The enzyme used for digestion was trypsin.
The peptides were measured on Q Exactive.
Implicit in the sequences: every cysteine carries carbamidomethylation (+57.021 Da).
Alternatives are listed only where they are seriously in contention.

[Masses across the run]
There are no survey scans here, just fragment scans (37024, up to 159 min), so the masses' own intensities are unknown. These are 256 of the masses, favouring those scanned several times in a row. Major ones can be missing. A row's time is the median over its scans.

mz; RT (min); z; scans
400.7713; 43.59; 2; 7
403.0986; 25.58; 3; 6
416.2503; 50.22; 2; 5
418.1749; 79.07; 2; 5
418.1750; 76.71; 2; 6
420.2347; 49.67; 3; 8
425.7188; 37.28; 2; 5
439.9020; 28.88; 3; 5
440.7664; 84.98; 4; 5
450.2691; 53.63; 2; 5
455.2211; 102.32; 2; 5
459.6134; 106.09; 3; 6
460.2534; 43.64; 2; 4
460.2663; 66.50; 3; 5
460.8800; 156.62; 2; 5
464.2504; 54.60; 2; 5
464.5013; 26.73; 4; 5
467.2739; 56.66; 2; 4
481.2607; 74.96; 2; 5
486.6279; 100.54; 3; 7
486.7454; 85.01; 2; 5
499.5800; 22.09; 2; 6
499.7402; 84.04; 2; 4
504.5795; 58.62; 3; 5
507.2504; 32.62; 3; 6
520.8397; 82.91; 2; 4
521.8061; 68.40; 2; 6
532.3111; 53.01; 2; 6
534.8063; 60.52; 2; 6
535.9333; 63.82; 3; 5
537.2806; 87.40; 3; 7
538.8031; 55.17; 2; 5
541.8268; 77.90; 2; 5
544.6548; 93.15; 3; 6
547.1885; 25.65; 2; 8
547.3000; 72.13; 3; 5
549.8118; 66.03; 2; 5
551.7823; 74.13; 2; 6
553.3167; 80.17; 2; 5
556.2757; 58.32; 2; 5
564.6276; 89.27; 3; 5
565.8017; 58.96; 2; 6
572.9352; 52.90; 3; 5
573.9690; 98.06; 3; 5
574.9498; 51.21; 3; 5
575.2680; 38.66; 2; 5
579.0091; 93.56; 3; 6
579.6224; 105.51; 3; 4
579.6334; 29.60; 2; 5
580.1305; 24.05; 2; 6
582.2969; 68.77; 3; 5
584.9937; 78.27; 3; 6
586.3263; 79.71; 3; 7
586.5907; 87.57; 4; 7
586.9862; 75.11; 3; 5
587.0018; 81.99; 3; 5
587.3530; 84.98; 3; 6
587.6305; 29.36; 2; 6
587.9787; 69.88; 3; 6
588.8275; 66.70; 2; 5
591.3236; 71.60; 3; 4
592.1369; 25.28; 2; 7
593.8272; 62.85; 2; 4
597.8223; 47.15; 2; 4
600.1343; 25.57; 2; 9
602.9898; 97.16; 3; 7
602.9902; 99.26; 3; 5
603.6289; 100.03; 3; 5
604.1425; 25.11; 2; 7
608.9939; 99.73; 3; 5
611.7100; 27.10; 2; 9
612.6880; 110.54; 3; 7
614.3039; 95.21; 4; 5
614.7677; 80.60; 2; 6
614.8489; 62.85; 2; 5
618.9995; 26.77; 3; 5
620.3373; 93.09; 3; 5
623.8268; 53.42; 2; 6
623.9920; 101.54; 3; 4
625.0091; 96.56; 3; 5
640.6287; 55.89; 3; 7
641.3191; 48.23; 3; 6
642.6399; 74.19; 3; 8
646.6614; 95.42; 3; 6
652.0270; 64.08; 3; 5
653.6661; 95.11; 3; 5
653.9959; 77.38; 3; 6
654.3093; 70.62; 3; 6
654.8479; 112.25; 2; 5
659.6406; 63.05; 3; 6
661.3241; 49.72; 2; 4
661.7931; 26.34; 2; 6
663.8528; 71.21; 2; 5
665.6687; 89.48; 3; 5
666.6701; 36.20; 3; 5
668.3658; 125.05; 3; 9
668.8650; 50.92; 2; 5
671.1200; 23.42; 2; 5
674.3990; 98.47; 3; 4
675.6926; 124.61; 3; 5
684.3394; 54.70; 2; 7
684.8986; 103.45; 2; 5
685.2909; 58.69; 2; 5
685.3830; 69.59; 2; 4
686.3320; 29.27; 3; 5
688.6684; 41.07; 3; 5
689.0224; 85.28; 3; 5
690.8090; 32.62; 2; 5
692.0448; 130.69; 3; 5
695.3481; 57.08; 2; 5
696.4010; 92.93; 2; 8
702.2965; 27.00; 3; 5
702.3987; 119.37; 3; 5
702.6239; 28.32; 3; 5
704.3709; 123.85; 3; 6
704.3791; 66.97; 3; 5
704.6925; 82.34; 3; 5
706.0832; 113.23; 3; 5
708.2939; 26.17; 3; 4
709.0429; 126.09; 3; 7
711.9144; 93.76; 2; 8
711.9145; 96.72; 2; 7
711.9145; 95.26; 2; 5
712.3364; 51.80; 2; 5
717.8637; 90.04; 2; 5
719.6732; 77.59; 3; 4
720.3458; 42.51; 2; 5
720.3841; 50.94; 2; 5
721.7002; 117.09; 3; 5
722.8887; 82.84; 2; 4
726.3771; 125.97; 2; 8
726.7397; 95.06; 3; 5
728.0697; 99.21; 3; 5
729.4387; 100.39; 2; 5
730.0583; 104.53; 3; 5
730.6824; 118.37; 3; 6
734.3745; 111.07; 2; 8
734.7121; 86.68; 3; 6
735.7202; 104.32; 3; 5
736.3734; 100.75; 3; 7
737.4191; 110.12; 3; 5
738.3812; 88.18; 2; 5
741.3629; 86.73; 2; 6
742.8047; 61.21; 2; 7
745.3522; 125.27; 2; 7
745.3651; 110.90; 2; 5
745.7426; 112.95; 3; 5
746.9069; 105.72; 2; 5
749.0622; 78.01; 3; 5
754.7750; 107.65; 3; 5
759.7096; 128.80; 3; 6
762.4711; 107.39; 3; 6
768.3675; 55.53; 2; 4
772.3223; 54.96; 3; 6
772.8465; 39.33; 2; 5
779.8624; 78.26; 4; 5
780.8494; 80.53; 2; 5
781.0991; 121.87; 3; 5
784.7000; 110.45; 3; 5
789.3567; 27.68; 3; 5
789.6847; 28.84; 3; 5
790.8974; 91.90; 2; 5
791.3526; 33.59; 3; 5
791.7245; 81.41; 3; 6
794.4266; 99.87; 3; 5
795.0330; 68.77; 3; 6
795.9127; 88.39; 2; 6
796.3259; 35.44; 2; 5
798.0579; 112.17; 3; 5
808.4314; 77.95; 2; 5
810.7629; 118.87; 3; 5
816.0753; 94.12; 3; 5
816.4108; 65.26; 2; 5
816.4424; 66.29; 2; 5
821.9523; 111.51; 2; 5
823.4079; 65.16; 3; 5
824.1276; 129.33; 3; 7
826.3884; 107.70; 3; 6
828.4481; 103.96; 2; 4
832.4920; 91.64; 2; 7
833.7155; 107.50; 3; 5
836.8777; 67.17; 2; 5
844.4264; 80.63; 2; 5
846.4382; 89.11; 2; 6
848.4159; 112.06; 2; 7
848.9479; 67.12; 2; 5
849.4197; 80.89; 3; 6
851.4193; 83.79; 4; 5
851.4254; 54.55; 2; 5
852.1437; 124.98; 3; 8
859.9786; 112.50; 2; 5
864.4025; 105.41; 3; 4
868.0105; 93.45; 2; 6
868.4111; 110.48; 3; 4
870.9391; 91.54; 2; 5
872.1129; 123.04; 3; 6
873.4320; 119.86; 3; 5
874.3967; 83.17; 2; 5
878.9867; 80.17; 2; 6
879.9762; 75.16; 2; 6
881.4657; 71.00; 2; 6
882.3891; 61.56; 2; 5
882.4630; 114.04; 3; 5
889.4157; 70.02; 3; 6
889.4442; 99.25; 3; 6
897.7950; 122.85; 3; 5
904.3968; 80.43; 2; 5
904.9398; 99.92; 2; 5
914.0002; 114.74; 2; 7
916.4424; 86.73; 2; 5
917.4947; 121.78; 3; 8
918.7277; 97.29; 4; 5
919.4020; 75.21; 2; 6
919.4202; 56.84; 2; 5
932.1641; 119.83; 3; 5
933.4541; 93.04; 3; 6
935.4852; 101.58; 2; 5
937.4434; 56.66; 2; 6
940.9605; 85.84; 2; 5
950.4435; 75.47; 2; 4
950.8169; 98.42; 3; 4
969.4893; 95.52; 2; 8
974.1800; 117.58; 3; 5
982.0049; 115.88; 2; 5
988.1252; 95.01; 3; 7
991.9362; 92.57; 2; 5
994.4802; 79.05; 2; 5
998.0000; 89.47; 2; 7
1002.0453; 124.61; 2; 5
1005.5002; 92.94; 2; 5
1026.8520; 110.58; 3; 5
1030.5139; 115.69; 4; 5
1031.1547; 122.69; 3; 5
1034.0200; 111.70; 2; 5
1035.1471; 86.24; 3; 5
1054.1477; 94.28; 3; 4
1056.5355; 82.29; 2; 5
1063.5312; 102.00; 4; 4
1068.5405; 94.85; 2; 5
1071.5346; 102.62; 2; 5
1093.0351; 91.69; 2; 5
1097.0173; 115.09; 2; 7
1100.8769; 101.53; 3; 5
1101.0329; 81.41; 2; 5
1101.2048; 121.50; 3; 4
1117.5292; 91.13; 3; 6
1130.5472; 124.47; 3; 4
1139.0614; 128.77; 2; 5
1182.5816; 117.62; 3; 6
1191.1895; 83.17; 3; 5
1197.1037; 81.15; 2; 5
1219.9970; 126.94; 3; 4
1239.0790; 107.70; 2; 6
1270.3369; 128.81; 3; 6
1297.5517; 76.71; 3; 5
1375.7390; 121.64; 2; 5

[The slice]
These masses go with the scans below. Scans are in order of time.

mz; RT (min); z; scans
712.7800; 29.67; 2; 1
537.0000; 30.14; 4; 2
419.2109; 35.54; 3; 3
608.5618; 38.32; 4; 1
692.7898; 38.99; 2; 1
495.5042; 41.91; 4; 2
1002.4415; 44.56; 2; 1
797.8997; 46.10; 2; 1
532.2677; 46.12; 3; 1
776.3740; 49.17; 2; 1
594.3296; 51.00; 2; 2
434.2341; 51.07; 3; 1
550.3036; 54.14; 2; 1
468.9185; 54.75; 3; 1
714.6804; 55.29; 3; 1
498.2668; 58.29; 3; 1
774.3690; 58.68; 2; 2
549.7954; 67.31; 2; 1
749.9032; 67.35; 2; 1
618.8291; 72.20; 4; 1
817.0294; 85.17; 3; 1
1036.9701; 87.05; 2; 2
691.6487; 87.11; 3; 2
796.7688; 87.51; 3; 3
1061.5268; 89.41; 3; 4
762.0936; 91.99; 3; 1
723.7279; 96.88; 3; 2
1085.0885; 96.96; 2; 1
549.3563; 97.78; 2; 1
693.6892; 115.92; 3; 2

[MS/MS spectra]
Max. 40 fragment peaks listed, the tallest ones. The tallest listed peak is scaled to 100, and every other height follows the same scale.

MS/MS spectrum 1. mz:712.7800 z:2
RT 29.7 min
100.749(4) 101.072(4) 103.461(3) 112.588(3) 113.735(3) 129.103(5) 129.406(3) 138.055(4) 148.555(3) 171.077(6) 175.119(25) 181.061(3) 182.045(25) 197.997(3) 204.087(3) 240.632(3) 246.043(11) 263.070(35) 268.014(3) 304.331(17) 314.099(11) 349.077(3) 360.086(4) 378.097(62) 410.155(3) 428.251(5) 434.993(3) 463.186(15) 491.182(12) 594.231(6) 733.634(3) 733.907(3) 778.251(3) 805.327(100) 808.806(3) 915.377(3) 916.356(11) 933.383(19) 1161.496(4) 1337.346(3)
Peak assignments: y1 at 175.119 | y5 at 594.231 | y7 at 805.327 | y8 at 933.383 | y10 at 1161.496 | b2 at 263.070 | b3 at 378.097 | b4 at 491.182 | y8-H2O at 915.377 | y8-NH3 at 916.356 | b3-CH4SO at 314.099 | b3-H2O at 360.086 | a4 at 463.186 | immonium Q at 101.072
Match: DM[Oxidation]DLQPNCGSDR selected as M+1
Chance of being right: 0.90

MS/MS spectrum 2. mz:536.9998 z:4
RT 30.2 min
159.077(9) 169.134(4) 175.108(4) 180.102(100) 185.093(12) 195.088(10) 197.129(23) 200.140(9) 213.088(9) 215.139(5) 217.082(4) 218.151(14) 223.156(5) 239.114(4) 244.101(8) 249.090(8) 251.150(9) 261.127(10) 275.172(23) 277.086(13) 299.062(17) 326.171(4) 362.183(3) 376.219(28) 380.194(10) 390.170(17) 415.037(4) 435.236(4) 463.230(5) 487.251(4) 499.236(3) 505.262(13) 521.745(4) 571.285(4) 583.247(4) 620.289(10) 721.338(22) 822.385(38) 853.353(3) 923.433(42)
Peak assignments: y2 at 218.151 | y3 at 275.172 | y4 at 376.219 | y5 at 505.262 | y6 at 620.289 | y7 at 721.338 | y8 at 822.385 | y9 at 923.433 | b2 at 261.127 | b3 at 390.170 | y2-H2O at 200.140 | y4-NH3++ at 180.102 | y5-H2O at 487.251 | y10-H2O++ at 521.745 | b2-CH4SO at 197.129 | b3-CH4SO at 326.171 | internal GT at 159.077 | internal HG at 195.088 | internal TD at 217.082 | internal LH-CO at 223.156 | internal TH at 239.114 | internal M[Oxidation]E-CO at 249.090 | internal LH at 251.150 | internal M[Oxidation]E at 277.086 | internal ELH-H2O at 362.183 | internal ELH at 380.194
Match: LM[Oxidation]ELHGEGTTHTTTDETGAK
Chance of being right: 0.99

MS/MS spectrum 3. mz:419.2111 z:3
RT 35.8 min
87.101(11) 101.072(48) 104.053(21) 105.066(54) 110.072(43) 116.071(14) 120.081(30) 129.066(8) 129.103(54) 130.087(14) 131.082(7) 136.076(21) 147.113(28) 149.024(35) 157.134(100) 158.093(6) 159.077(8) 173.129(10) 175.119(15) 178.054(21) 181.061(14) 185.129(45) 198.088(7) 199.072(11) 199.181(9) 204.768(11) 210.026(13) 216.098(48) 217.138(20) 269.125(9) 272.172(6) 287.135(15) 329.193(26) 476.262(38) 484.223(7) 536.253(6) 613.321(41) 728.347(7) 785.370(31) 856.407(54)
Peak assignments: y1 at 116.071 | y2 at 272.172 | y3 at 329.193 | y4 at 476.262 | y5 at 613.321 | y6 at 728.347 | y7 at 785.370 | y8 at 856.407 | y10++ at 536.253 | b2 at 185.129 | a2 at 157.134 | internal AG at 129.066 | internal AS-CO at 131.082 | internal AS at 159.077 | internal SQ-H2O at 198.088 | internal SQ at 216.098 | internal ASQ-H2O at 269.125 | internal ASQ at 287.135 | immonium Q at 101.072 | immonium H at 110.072 | immonium F at 120.081
Match: LASQAGDHFGRP
Chance of being right: 0.99

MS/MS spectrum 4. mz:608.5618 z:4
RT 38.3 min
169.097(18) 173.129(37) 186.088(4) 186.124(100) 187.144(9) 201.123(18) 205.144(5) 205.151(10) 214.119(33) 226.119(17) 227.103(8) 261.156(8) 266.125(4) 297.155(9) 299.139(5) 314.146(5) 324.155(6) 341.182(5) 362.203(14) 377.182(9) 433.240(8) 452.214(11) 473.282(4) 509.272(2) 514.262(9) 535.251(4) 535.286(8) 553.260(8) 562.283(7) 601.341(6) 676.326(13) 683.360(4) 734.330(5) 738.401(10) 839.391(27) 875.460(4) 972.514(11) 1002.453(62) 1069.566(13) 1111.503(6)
Peak assignments: y5 at 473.282 | y6 at 601.341 | y7 at 738.401 | y8 at 875.460 | y9 at 972.514 | y10 at 1069.566 | y10++ at 535.286 | y13++ at 683.360 | b2 at 201.123 | b5 at 514.262 | a2 at 173.129 | internal PQA at 297.155 | internal ANQ at 314.146 | internal PPE at 324.155 | internal QPPE at 452.214 | internal PPEQT at 553.260
Match: SIANQPPEQTPQAPPHHQALGGR
Chance of being right: 0.90

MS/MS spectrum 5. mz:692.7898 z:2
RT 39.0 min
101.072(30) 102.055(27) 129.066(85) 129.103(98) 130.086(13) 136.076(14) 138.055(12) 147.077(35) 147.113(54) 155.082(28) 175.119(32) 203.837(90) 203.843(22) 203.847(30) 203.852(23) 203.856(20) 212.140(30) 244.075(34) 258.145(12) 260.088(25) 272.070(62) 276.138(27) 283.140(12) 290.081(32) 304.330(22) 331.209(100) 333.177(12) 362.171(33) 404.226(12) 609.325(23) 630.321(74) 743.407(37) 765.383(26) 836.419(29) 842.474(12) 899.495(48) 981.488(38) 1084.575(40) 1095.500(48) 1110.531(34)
Peak assignments: y1 at 147.113 | y7 at 765.383 | y8 at 836.419 | y11 at 1095.500 | b2 at 290.081 | y1-H2O at 129.103 | y1-NH3 at 130.086 | b2-H2O at 272.070 | a1 at 102.055 | internal SGD at 260.088
Match: ECSGDASESALMK
Chance of being right: 0.90
Likely interfering peptide: M[Oxidation]KETAEAYLGEK, 2+, precursor 693.34. Ions: b2 at 276.138 | y3 at 333.177 | y5 at 609.325 | y9 at 981.488 | y10 at 1110.531

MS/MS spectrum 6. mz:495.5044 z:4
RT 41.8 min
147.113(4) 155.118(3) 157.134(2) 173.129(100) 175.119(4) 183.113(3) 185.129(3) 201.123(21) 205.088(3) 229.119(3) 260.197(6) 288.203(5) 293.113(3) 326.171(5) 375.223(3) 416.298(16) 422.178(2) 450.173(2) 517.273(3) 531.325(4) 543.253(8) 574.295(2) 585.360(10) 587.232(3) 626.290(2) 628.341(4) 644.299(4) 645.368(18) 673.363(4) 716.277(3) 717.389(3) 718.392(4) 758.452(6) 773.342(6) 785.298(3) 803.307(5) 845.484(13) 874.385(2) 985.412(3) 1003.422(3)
Peak assignments: y1 at 147.113 | y3 at 416.298 | y4 at 531.325 | y5 at 645.368 | y6 at 758.452 | y7 at 845.484 | b2 at 201.123 | y5-NH3 at 628.341 | b2-H2O at 183.113 | b10-H2O at 1003.422 | a2 at 173.129 | internal VE at 229.119
Match: TVEGSGHHESISINDLRK
Chance of being right: 0.90

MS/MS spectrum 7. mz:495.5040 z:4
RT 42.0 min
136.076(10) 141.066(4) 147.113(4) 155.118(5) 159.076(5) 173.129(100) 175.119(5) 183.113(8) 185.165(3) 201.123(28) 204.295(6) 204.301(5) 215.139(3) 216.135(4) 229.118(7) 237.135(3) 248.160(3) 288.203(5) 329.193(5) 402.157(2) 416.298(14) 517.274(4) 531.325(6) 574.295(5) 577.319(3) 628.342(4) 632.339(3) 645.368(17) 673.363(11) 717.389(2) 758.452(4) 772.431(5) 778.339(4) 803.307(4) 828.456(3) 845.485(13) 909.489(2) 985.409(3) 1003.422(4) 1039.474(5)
Same precursor as scan 6 and at about the same time. Recurring here: that scan's b2, y1, y3, y4, y5, y6 and y7.
Peak assignments: y1 at 147.113 | y3 at 416.298 | y4 at 531.325 | y5 at 645.368 | y6 at 758.452 | y7 at 845.485 | b2 at 201.123 | y5-NH3 at 628.342 | y7-NH3 at 828.456 | b2-H2O at 183.113 | b10-H2O at 1003.422 | a2 at 173.129 | internal VE at 229.118
Match: TVEGSGHHESISINDLRK
Chance of being right: 0.90

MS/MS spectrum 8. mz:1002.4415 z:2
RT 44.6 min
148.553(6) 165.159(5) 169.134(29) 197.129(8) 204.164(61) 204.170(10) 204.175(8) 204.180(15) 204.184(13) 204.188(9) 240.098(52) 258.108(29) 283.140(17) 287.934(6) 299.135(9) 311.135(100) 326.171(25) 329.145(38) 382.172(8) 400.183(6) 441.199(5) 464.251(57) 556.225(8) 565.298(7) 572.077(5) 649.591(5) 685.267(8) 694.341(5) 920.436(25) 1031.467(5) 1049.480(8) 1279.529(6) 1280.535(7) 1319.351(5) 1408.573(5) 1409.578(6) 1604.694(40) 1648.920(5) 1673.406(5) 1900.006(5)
Peak assignments: y4 at 464.251 | y5 at 565.298 | y6 at 694.341 | y8 at 920.436 | y9 at 1049.480 | y11 at 1279.529 | y12 at 1408.573 | y14 at 1604.694 | b2 at 258.108 | b3 at 329.145 | b4 at 400.183 | y9-H2O at 1031.467 | b2-H2O at 240.098 | b3-H2O at 311.135 | b4-H2O at 382.172 | internal PV-CO at 169.134 | internal PV at 197.129 | internal PVE at 326.171 | internal PVED at 441.199 | internal PVEDD at 556.225 | internal PVEDDE at 685.267 | y11 13C at 1280.535 | y12 13C at 1409.578
Match: EQAAPVEDDEPEETPGYK
Chance of being right: 0.99

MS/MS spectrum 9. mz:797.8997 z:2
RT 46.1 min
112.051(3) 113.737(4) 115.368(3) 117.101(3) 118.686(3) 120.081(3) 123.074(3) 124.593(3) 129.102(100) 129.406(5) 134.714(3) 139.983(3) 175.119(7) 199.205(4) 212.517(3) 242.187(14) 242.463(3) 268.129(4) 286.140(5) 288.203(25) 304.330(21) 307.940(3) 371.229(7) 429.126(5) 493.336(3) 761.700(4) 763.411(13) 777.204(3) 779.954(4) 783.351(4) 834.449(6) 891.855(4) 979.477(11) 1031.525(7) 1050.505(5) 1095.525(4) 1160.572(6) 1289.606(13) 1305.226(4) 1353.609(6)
Peak assignments: y1 at 175.119 | y2 at 288.203 | y6 at 763.411 | y7 at 834.449 | y9 at 1095.525 | y11 at 1353.609 | b2 at 242.187 | b3 at 371.229 | y9-CH4SO at 1031.525 | y10-CH4SO at 1160.572 | y11-CH4SO at 1289.606 | immonium F at 120.081
Match: IKEENM[Oxidation]AFQAEIR
Chance of being right: 0.98

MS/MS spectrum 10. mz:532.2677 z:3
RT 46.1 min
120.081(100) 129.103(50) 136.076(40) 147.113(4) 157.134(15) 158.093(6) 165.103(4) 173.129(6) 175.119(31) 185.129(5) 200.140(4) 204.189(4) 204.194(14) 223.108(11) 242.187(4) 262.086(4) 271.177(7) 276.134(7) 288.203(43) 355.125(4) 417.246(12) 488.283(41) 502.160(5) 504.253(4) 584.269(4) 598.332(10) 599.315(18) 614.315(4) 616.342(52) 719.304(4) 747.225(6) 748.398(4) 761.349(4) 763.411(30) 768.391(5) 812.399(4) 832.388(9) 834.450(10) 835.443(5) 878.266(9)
Same neutral mass as scan 9, in a different charge state and at about the same time. The peaks in common include that scan's b2, y1, y2, y6 and y7.
Peak assignments: y1 at 175.119 | y2 at 288.203 | y3 at 417.246 | y4 at 488.283 | y5 at 616.342 | y6 at 763.411 | y7 at 834.450 | b2 at 242.187 | b5 at 614.315 | b6 at 761.349 | b7 at 832.388 | y1-NH3 at 158.093 | y2-NH3 at 271.177 | y5-H2O at 598.332 | y5-NH3 at 599.315 | b7-CH4SO at 768.391 | internal NM[Oxidation] at 262.086 | internal FQ at 276.134 | immonium F at 120.081
Match: IKEENM[Oxidation]AFQAEIR
Chance of being right: 0.98

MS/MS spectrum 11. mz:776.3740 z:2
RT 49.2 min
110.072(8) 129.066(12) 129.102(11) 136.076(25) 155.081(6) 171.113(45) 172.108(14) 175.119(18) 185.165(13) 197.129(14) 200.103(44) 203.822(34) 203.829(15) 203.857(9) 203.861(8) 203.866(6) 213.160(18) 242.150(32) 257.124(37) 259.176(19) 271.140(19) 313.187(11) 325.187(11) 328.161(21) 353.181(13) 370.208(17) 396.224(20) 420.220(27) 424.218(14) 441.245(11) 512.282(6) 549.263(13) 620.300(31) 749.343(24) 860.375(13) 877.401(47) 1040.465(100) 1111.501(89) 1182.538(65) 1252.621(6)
Peak assignments: no ion series assigned
Match: unknown

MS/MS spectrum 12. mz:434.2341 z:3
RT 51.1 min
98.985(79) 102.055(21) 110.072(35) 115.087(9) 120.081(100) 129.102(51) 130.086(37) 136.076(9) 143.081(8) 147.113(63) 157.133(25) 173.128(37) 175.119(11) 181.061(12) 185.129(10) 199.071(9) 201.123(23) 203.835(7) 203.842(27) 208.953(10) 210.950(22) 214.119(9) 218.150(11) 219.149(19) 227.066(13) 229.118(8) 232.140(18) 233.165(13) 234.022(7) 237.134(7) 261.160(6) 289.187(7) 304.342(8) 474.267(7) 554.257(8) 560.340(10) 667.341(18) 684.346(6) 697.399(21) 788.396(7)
Peak assignments: y1 at 147.113 | y5 at 560.340 | y6 at 697.399 | y1-H2O at 129.102 | y1-NH3 at 130.086 | b2-H2O at 227.066 | a1 at 102.055 | immonium H at 110.072 | immonium F at 120.081
Match: EDIFVHQTAIK
Chance of being right: 0.75

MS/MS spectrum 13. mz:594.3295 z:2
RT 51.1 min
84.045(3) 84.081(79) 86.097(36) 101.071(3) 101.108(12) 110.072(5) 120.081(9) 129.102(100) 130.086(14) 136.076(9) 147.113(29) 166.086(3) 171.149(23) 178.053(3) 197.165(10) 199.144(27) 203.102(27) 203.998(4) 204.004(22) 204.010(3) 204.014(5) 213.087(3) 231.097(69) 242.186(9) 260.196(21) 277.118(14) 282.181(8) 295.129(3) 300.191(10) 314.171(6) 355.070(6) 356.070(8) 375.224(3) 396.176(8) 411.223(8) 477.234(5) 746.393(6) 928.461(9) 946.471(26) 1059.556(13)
Peak assignments: y1 at 147.113 | y2 at 260.196 | y3 at 375.224 | y6 at 746.393 | y8 at 946.471 | y9 at 1059.556 | b2 at 242.186 | b8 at 928.461 | y1-H2O at 129.102 | y1-NH3 at 130.086 | a1 at 101.108 | internal LAE at 314.171 | immonium E-H2O at 84.045 | immonium K-NH3 at 84.081 | immonium L/I at 86.097
Match: KLAELEEDLK
Chance of being right: 0.99

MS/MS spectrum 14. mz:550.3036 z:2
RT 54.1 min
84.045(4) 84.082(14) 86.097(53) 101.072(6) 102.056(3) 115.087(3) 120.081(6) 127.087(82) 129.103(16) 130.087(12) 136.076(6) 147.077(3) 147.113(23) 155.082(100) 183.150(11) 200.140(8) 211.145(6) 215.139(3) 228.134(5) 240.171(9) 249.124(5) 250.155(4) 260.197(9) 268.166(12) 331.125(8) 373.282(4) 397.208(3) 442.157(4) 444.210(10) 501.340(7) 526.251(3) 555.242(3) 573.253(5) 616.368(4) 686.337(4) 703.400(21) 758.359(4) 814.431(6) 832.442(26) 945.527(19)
Peak assignments: y1 at 147.113 | y2 at 260.197 | y3 at 373.282 | y4 at 501.340 | y5 at 616.368 | y6 at 703.400 | y7 at 832.442 | y8 at 945.527 | b2 at 155.082 | b3 at 268.166 | b4 at 397.208 | y1-H2O at 129.103 | y1-NH3 at 130.087 | y7-H2O at 814.431 | b3-H2O at 250.155 | a2 at 127.087 | a3 at 240.171 | internal PL-CO at 183.150 | internal PL at 211.145 | internal SDQ at 331.125 | internal SDQL at 444.210 | immonium E-H2O at 84.045 | immonium K-NH3 at 84.082 | immonium L/I at 86.097 | immonium Q at 101.072 | immonium E at 102.056
Match: GPLESDQLIK
Chance of being right: 0.99

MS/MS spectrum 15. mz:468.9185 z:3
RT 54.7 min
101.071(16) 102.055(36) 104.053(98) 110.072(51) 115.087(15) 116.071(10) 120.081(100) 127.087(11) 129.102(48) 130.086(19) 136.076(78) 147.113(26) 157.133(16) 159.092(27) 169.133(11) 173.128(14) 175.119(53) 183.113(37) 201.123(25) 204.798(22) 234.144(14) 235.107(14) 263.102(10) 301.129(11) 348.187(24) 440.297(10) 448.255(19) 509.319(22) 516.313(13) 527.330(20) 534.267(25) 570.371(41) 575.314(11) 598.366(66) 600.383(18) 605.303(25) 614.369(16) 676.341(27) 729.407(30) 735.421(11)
Peak assignments: y1 at 147.113 | y2 at 234.144 | y3 at 348.187 | y4 at 534.267 | y5 at 605.303 | y6 at 676.341 | b4 at 440.297 | b5 at 527.330 | b6 at 598.366 | b7 at 729.407 | y1-H2O at 129.102 | y1-NH3 at 130.086 | b2-NH3++ at 120.081 | b5-H2O at 509.319 | a6 at 570.371 | internal WN at 301.129 | immonium M at 104.053 | immonium W at 159.092
Match: RVIASAMAAWNSK
Chance of being right: 0.99

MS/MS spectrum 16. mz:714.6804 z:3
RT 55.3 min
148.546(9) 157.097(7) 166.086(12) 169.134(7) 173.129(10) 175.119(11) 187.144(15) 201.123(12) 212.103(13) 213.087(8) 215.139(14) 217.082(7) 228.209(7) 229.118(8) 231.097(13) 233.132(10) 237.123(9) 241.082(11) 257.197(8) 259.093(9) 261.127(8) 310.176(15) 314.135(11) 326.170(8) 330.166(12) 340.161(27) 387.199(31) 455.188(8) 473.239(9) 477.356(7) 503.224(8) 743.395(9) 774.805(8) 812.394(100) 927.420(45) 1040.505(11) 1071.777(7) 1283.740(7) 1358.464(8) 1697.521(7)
Peak assignments: y2 at 310.176 | y3 at 473.239 | y3++ at 237.123 | y6 at 812.394 | y7 at 927.420 | y8 at 1040.505 | b2 at 257.197 | b6 at 743.395 | internal LDP at 326.170 | internal TLD at 330.166 | internal PNQ at 340.161 | internal DPNQ at 455.188 | internal PNQY at 503.224
Match: KKDELEEETLDPNQYYK
Chance of being right: 0.90

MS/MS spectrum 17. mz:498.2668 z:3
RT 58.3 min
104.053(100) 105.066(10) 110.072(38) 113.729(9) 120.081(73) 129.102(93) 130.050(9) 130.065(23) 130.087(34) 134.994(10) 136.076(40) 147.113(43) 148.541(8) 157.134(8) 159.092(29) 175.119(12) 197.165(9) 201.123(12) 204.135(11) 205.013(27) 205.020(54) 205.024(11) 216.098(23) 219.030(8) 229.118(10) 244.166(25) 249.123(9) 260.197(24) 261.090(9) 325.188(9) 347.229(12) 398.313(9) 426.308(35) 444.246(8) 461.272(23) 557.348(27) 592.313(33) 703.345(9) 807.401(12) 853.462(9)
Peak assignments: y1 at 147.113 | y2 at 260.197 | y3 at 347.229 | y4 at 461.272 | y5 at 592.313 | y7 at 807.401 | b4 at 426.308 | b5 at 557.348 | y1-H2O at 129.102 | y1-NH3 at 130.087 | y4-NH3 at 444.246 | y6-NH3 at 703.345 | a4 at 398.313 | immonium M at 104.053
Match: KLAIMESQMNSLK
Chance of being right: 0.99

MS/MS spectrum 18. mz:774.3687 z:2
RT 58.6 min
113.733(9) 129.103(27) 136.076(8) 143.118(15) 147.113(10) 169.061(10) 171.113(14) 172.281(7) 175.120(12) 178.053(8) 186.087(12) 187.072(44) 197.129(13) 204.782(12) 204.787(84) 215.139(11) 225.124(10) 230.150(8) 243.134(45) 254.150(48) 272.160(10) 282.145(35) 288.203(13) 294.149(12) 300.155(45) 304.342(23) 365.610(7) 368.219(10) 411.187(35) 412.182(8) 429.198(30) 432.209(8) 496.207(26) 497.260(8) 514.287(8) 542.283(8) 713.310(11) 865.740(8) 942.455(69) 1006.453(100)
Peak assignments: y1 at 147.113 | y2 at 294.149 | y4 at 496.207 | y9 at 1006.453 | b2 at 187.072 | b3 at 300.155 | b4 at 429.198 | b5 at 542.283 | y1-H2O at 129.103 | y2-CH4SO at 230.150 | y4-CH4SO at 432.209 | y9-CH4SO at 942.455 | b2-H2O at 169.061 | b3-H2O at 282.145 | b4-H2O at 411.187 | a3 at 272.160 | a5 at 514.287 | internal GI-CO at 143.118 | internal GI at 171.113 | internal NA at 186.087 | internal IE-CO at 215.139 | internal IE-H2O at 225.124 | internal IE at 243.134 | internal PENA at 412.182
Match: EGIELPENAVSDM[Oxidation]K
Chance of being right: 0.99

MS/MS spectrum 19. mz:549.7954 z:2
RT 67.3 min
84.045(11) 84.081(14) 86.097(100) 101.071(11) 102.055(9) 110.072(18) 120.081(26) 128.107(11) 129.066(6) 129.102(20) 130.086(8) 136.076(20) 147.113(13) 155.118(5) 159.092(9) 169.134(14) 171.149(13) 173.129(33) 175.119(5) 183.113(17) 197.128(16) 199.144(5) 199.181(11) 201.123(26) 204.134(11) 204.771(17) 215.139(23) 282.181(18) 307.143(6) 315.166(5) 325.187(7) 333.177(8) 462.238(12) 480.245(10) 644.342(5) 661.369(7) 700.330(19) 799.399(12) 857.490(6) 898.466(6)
Peak assignments: y1 at 147.113 | y7 at 799.399 | y8 at 898.466 | b2 at 201.123 | y1-H2O at 129.102 | y1-NH3 at 130.086 | b2-H2O at 183.113 | b3-H2O at 282.181 | a2 at 173.129 | immonium K-NH3 at 84.081 | immonium L/I at 86.097 | immonium F at 120.081 | immonium Y at 136.076
Match: SIVGYDGFLK
Chance of being right: 0.70

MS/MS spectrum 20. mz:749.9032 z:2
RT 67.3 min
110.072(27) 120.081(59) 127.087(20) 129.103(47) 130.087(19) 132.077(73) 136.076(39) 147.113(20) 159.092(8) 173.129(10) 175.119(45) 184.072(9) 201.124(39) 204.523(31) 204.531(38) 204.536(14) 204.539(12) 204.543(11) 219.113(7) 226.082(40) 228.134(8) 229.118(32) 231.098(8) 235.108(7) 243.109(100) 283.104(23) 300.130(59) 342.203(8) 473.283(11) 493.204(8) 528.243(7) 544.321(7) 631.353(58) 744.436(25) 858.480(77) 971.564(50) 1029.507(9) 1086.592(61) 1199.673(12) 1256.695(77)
Peak assignments: y1 at 175.119 | y4 at 473.283 | y5 at 544.321 | y6 at 631.353 | y7 at 744.436 | y8 at 858.480 | y9 at 971.564 | y10 at 1086.592 | y11 at 1199.673 | y12 at 1256.695 | b2 at 243.109 | b3 at 300.130 | b5 at 528.243 | b2-NH3 at 226.082 | b3-NH3 at 283.104 | internal LS-CO at 173.129 | internal LS at 201.124 | internal LN at 228.134 | internal LD at 229.118 | internal LDL at 342.203
Match: NQGLDLNLSAAQVR
Chance of being right: 0.99

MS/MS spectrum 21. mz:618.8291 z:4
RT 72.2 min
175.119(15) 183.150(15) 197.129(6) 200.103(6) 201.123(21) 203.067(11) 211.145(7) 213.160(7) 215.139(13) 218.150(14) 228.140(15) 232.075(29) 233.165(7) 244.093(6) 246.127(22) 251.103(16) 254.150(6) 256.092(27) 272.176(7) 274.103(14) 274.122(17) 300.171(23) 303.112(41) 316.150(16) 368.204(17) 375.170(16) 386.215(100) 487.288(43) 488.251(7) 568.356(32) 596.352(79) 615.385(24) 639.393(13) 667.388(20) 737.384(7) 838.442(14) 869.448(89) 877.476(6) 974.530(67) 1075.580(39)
Peak assignments: y2 at 218.150 | y5 at 487.288 | y6 at 615.385 | y8 at 877.476 | y9 at 974.530 | y10 at 1075.580 | b4 at 386.215 | b6 at 596.352 | b7 at 667.388 | b9 at 869.448 | y2-NH3 at 201.123 | b4-H2O at 368.204 | a6 at 568.356 | a7 at 639.393 | internal PI-CO at 183.150 | internal IT-H2O at 197.129 | internal SD at 203.067 | internal PI at 211.145 | internal IT at 215.139 | internal AC at 232.075 | internal CI-CO at 246.127 | internal ASD-H2O at 256.092 | internal ASD at 274.103 | internal CI at 274.122 | internal AAC at 303.112 | internal SDI at 316.150 | internal CIT at 375.170 | internal PFDK at 488.251
Match: RAGTPIASDIAACITPFDKPATAK
Chance of being right: 0.90

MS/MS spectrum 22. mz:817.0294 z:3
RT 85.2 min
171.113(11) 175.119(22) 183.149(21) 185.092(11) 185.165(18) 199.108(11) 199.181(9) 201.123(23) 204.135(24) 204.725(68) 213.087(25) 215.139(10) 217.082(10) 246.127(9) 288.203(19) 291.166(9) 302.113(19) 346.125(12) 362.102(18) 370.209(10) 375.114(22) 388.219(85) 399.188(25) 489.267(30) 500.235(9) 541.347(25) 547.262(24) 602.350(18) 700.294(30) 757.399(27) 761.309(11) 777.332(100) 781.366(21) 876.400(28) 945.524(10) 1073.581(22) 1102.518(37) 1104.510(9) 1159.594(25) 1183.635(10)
Peak assignments: y2 at 204.135 | y7 at 777.332 | y8 at 876.400 | y10 at 1104.510 | b4 at 375.114 | b7 at 761.309 | internal PTAE at 399.188 | internal PTAEWD at 700.294
Match: DSGDWVTPTAEWDLVGCNQNGK
Chance of being right: 0.90

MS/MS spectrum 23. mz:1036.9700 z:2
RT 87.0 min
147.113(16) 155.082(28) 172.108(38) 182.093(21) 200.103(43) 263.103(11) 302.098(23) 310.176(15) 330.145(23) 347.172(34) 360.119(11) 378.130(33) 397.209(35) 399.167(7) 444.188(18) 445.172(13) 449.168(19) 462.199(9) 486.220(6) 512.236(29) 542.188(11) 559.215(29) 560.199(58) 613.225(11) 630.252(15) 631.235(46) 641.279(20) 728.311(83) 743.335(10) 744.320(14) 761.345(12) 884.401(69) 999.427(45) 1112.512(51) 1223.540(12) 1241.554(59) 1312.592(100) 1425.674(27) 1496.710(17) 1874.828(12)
Peak assignments: y1 at 147.113 | y2 at 310.176 | y3 at 397.209 | y4 at 512.236 | y5 at 641.279 | y6 at 728.311 | y8 at 884.401 | y9 at 999.427 | y10 at 1112.512 | y11 at 1241.554 | y12 at 1312.592 | y13 at 1425.674 | y14 at 1496.710 | b2 at 200.103 | b3 at 347.172 | b4 at 462.199 | b7 at 761.345 | y11-H2O at 1223.540 | b2-H2O at 182.093 | b3-NH3 at 330.145 | b4-H2O at 444.188 | b4-NH3 at 445.172 | b5-H2O at 559.215 | b5-NH3 at 560.199 | b6-H2O at 630.252 | b6-NH3 at 631.235 | b7-H2O at 743.335 | b7-NH3 at 744.320 | a2 at 172.108 | internal FD at 263.103 | internal DDA at 302.098 | internal FDD at 378.130 | internal AFDD at 449.168
Match: QAFDDALAELDGVSEDSYK
Chance of being right: 0.99

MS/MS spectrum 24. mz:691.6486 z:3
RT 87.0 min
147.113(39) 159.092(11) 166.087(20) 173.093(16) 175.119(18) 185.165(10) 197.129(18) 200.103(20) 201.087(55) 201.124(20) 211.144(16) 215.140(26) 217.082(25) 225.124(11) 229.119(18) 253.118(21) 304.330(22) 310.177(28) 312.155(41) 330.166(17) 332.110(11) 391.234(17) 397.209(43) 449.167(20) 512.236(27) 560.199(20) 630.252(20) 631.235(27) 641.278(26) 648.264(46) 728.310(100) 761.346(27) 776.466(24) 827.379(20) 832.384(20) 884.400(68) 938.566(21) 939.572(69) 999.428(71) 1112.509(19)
Same neutral mass as scan 23, at another charge and at about the same time. Shared peaks include that scan's y2, y3, y4, y5, y6, y8, y9 and y10.
Peak assignments: y1 at 147.113 | y2 at 310.177 | y3 at 397.209 | y4 at 512.236 | y5 at 641.278 | y6 at 728.310 | y7 at 827.379 | y8 at 884.400 | y9 at 999.428 | y10 at 1112.509 | b2 at 200.103 | b6 at 648.264 | b7 at 761.346 | b8 at 832.384 | b5-NH3 at 560.199 | b6-H2O at 630.252 | b6-NH3 at 631.235 | internal AE-CO at 173.093 | internal AE at 201.087 | internal LD-CO at 201.124 | internal SE at 217.082 | internal LD at 229.119 | internal SED at 332.110 | internal AFDD at 449.167
Match: QAFDDALAELDGVSEDSYK
Chance of being right: 0.99

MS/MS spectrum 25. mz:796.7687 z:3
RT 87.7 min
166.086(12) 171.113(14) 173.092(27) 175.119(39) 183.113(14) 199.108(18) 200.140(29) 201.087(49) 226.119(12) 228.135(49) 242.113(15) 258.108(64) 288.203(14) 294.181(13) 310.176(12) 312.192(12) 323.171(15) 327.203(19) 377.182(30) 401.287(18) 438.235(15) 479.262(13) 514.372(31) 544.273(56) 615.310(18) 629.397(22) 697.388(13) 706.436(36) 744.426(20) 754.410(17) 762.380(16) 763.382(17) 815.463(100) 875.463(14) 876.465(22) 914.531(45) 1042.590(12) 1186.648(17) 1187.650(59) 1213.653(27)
Peak assignments: no ion series assigned
Match: no reliable match
Seems to contain ions of: AEGFPTILFAPANDK, 2+, precursor 795.91. Ions: b2 at 201.087 | b3 at 258.108 | y5 at 544.273 | y6 at 615.310 | y7 at 762.380 | y8 at 875.463 | y11 at 1186.648

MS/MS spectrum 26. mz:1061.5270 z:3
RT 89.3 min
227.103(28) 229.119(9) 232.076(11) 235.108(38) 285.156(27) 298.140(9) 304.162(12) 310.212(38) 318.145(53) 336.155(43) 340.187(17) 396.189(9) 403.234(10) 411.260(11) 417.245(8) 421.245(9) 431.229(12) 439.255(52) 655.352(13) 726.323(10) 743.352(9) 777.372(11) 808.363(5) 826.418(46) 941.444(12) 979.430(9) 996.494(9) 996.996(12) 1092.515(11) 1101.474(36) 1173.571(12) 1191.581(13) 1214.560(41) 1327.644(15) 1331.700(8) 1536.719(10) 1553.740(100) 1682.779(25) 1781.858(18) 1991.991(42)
Peak assignments: no ion series assigned
Match: unknown

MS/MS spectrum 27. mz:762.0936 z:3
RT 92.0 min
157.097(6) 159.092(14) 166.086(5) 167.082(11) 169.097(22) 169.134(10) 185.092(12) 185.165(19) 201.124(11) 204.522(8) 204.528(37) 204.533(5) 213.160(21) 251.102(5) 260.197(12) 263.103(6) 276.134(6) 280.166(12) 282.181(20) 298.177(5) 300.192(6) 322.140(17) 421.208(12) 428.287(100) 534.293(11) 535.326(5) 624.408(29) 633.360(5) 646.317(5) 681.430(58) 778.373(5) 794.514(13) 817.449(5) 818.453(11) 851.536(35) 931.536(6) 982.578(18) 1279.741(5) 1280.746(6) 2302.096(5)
Peak assignments: y2 at 260.197 | y4 at 428.287 | y6 at 624.408 | y7 at 681.430 | y8 at 794.514 | y9 at 851.536 | y10 at 982.578 | y13 at 1279.741 | b2 at 213.160 | b3 at 300.192 | b5 at 534.293 | b6 at 633.360 | y17-H2O++ at 817.449 | b3-H2O at 282.181 | a2 at 185.165 | internal GV at 157.097 | internal PS-H2O at 167.082 | internal PA at 169.097 | internal PS at 185.092 | internal SI at 201.124 | internal SY at 251.102 | internal PSI-H2O at 280.166 | internal PSI at 298.177 | internal SYA at 322.140 | internal VSYA at 421.208 | y13 13C at 1280.746
Match: IVSYAVSGVEPSIMGIGPVPAIK
Chance of being right: 0.99

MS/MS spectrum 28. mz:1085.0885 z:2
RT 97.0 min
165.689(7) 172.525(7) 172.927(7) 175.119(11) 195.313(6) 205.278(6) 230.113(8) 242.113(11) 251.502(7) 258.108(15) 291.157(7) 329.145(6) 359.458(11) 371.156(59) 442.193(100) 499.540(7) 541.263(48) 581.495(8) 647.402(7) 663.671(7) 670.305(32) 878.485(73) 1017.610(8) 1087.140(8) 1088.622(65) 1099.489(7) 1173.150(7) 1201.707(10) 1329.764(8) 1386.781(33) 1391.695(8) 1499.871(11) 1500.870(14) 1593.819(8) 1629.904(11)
Peak assignments: y1 at 175.119 | y7 at 878.485 | y9 at 1088.622 | y10 at 1201.707 | y11 at 1329.764 | y12 at 1386.781 | y13 at 1499.871 | b3 at 242.113 | b4 at 371.156 | b5 at 442.193 | b6 at 541.263 | b7 at 670.305 | internal AGE at 258.108 | internal AGEA at 329.145 | y13 13C at 1500.870
Match: [Acetyl]-AAGEAVELGQLPIPHLENLR
Chance of being right: 0.99

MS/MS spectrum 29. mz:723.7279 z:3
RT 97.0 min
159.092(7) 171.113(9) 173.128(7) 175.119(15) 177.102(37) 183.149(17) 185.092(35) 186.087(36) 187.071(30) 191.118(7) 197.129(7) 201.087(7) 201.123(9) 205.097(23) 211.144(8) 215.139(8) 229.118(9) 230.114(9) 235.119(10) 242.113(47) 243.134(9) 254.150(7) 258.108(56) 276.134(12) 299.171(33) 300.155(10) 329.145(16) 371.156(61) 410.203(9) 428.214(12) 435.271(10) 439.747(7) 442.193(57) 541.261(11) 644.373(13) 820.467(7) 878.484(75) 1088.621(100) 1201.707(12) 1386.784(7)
Same neutral mass as scan 28, at another charge and at about the same time. The peaks in common include scan 28's b4, b5, b6, y1, y7, y9, y10 and y12.
Peak assignments: y1 at 175.119 | y5 at 644.373 | y7 at 878.484 | y7++ at 439.747 | y9 at 1088.621 | y10 at 1201.707 | y12 at 1386.784 | b2 at 185.092 | b3 at 242.113 | b4 at 371.156 | b5 at 442.193 | b6 at 541.261 | internal AV at 171.113 | internal LP-CO at 183.149 | internal GQ at 186.087 | internal GE at 187.071 | internal EA at 201.087 | internal VE-CO at 201.123 | internal LP at 211.144 | internal EL-CO at 215.139 | internal VE at 229.118 | internal PH at 235.119 | internal EL at 243.134 | internal AGE at 258.108 | internal LGQ at 299.171 | internal EAV at 300.155 | internal AGEA at 329.145 | internal ELGQ at 428.214
Match: [Acetyl]-AAGEAVELGQLPIPHLENLR
Chance of being right: 0.99

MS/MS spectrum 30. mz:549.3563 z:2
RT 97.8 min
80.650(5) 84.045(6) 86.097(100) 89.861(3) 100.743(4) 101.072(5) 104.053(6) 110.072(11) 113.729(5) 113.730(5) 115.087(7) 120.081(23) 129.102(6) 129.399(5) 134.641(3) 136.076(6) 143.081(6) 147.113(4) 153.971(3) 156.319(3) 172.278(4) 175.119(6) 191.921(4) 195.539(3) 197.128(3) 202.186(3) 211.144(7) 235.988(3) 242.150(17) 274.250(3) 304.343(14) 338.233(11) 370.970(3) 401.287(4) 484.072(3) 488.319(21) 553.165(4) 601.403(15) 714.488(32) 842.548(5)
Peak assignments: y1 at 175.119 | y3 at 401.287 | y4 at 488.319 | y5 at 601.403 | y6 at 714.488 | y7 at 842.548 | b2 at 143.081 | a2 at 115.087 | internal LQ at 242.150 | immonium Q-NH3 at 84.045 | immonium L/I at 86.097 | immonium Q at 101.072
Match: AALQLLSLLR
Chance of being right: 0.99

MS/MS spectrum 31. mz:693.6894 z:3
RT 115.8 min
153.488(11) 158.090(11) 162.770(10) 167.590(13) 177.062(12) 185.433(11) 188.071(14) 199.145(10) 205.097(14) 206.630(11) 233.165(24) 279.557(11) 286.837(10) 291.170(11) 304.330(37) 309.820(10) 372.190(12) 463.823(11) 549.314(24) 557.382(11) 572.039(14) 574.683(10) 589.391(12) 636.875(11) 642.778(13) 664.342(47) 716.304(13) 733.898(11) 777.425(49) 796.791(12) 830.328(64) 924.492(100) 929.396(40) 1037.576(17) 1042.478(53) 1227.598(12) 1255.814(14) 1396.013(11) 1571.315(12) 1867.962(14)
Peak assignments: y4 at 549.314 | y5 at 664.342 | y6 at 777.425 | y7 at 924.492 | y8 at 1037.576 | b7 at 830.328 | b8 at 929.396 | b9 at 1042.478 | y1-NH3 at 158.090
Match: RDEEGQDVLLFIDNIFR
Chance of being right: 0.90

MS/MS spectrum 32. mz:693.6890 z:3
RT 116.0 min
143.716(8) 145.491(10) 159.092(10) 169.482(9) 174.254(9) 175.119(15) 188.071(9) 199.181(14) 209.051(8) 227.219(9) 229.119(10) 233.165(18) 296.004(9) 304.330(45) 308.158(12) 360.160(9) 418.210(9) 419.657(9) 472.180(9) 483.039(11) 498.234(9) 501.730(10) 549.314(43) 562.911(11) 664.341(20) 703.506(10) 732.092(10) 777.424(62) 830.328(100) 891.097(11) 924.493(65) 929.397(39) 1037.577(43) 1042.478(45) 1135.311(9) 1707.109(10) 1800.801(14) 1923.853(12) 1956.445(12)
The same precursor as scan 31 and at about the same time. The peaks in common include that scan's b7, b8, b9, y4, y5, y6, y7 and y8.
Peak assignments: y1 at 175.119 | y4 at 549.314 | y5 at 664.341 | y6 at 777.424 | y7 at 924.493 | y8 at 1037.577 | b7 at 830.328 | b8 at 929.397 | b9 at 1042.478 | internal ID at 229.119
Match: RDEEGQDVLLFIDNIFR
Chance of being right: 0.99

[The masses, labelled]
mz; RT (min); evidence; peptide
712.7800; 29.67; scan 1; DM[Oxidation]DLQPNCGSDR selected as M+1
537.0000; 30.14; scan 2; LM[Oxidation]ELHGEGTTHTTTDETGAK
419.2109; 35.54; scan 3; LASQAGDHFGRP
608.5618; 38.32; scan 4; SIANQPPEQTPQAPPHHQALGGR
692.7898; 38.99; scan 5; ECSGDASESALMK
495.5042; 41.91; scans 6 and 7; TVEGSGHHESISINDLRK
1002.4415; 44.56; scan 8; EQAAPVEDDEPEETPGYK
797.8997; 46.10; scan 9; IKEENM[Oxidation]AFQAEIR
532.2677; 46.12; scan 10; IKEENM[Oxidation]AFQAEIR
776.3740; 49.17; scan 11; unlabelled
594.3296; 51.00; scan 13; KLAELEEDLK
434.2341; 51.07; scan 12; EDIFVHQTAIK (uncertain)
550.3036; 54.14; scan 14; GPLESDQLIK
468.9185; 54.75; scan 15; RVIASAMAAWNSK
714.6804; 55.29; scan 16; KKDELEEETLDPNQYYK
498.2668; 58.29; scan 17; KLAIMESQMNSLK
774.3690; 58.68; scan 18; EGIELPENAVSDM[Oxidation]K
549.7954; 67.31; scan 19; SIVGYDGFLK (uncertain)
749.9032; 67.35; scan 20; NQGLDLNLSAAQVR
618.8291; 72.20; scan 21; RAGTPIASDIAACITPFDKPATAK
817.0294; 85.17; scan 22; DSGDWVTPTAEWDLVGCNQNGK
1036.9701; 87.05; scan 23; QAFDDALAELDGVSEDSYK
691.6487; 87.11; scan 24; QAFDDALAELDGVSEDSYK
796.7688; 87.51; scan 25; unlabelled
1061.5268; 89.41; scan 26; unlabelled
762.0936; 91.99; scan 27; IVSYAVSGVEPSIMGIGPVPAIK
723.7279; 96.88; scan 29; [Acetyl]-AAGEAVELGQLPIPHLENLR
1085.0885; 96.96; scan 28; [Acetyl]-AAGEAVELGQLPIPHLENLR
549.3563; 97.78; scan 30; AALQLLSLLR
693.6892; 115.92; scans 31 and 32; RDEEGQDVLLFIDNIFR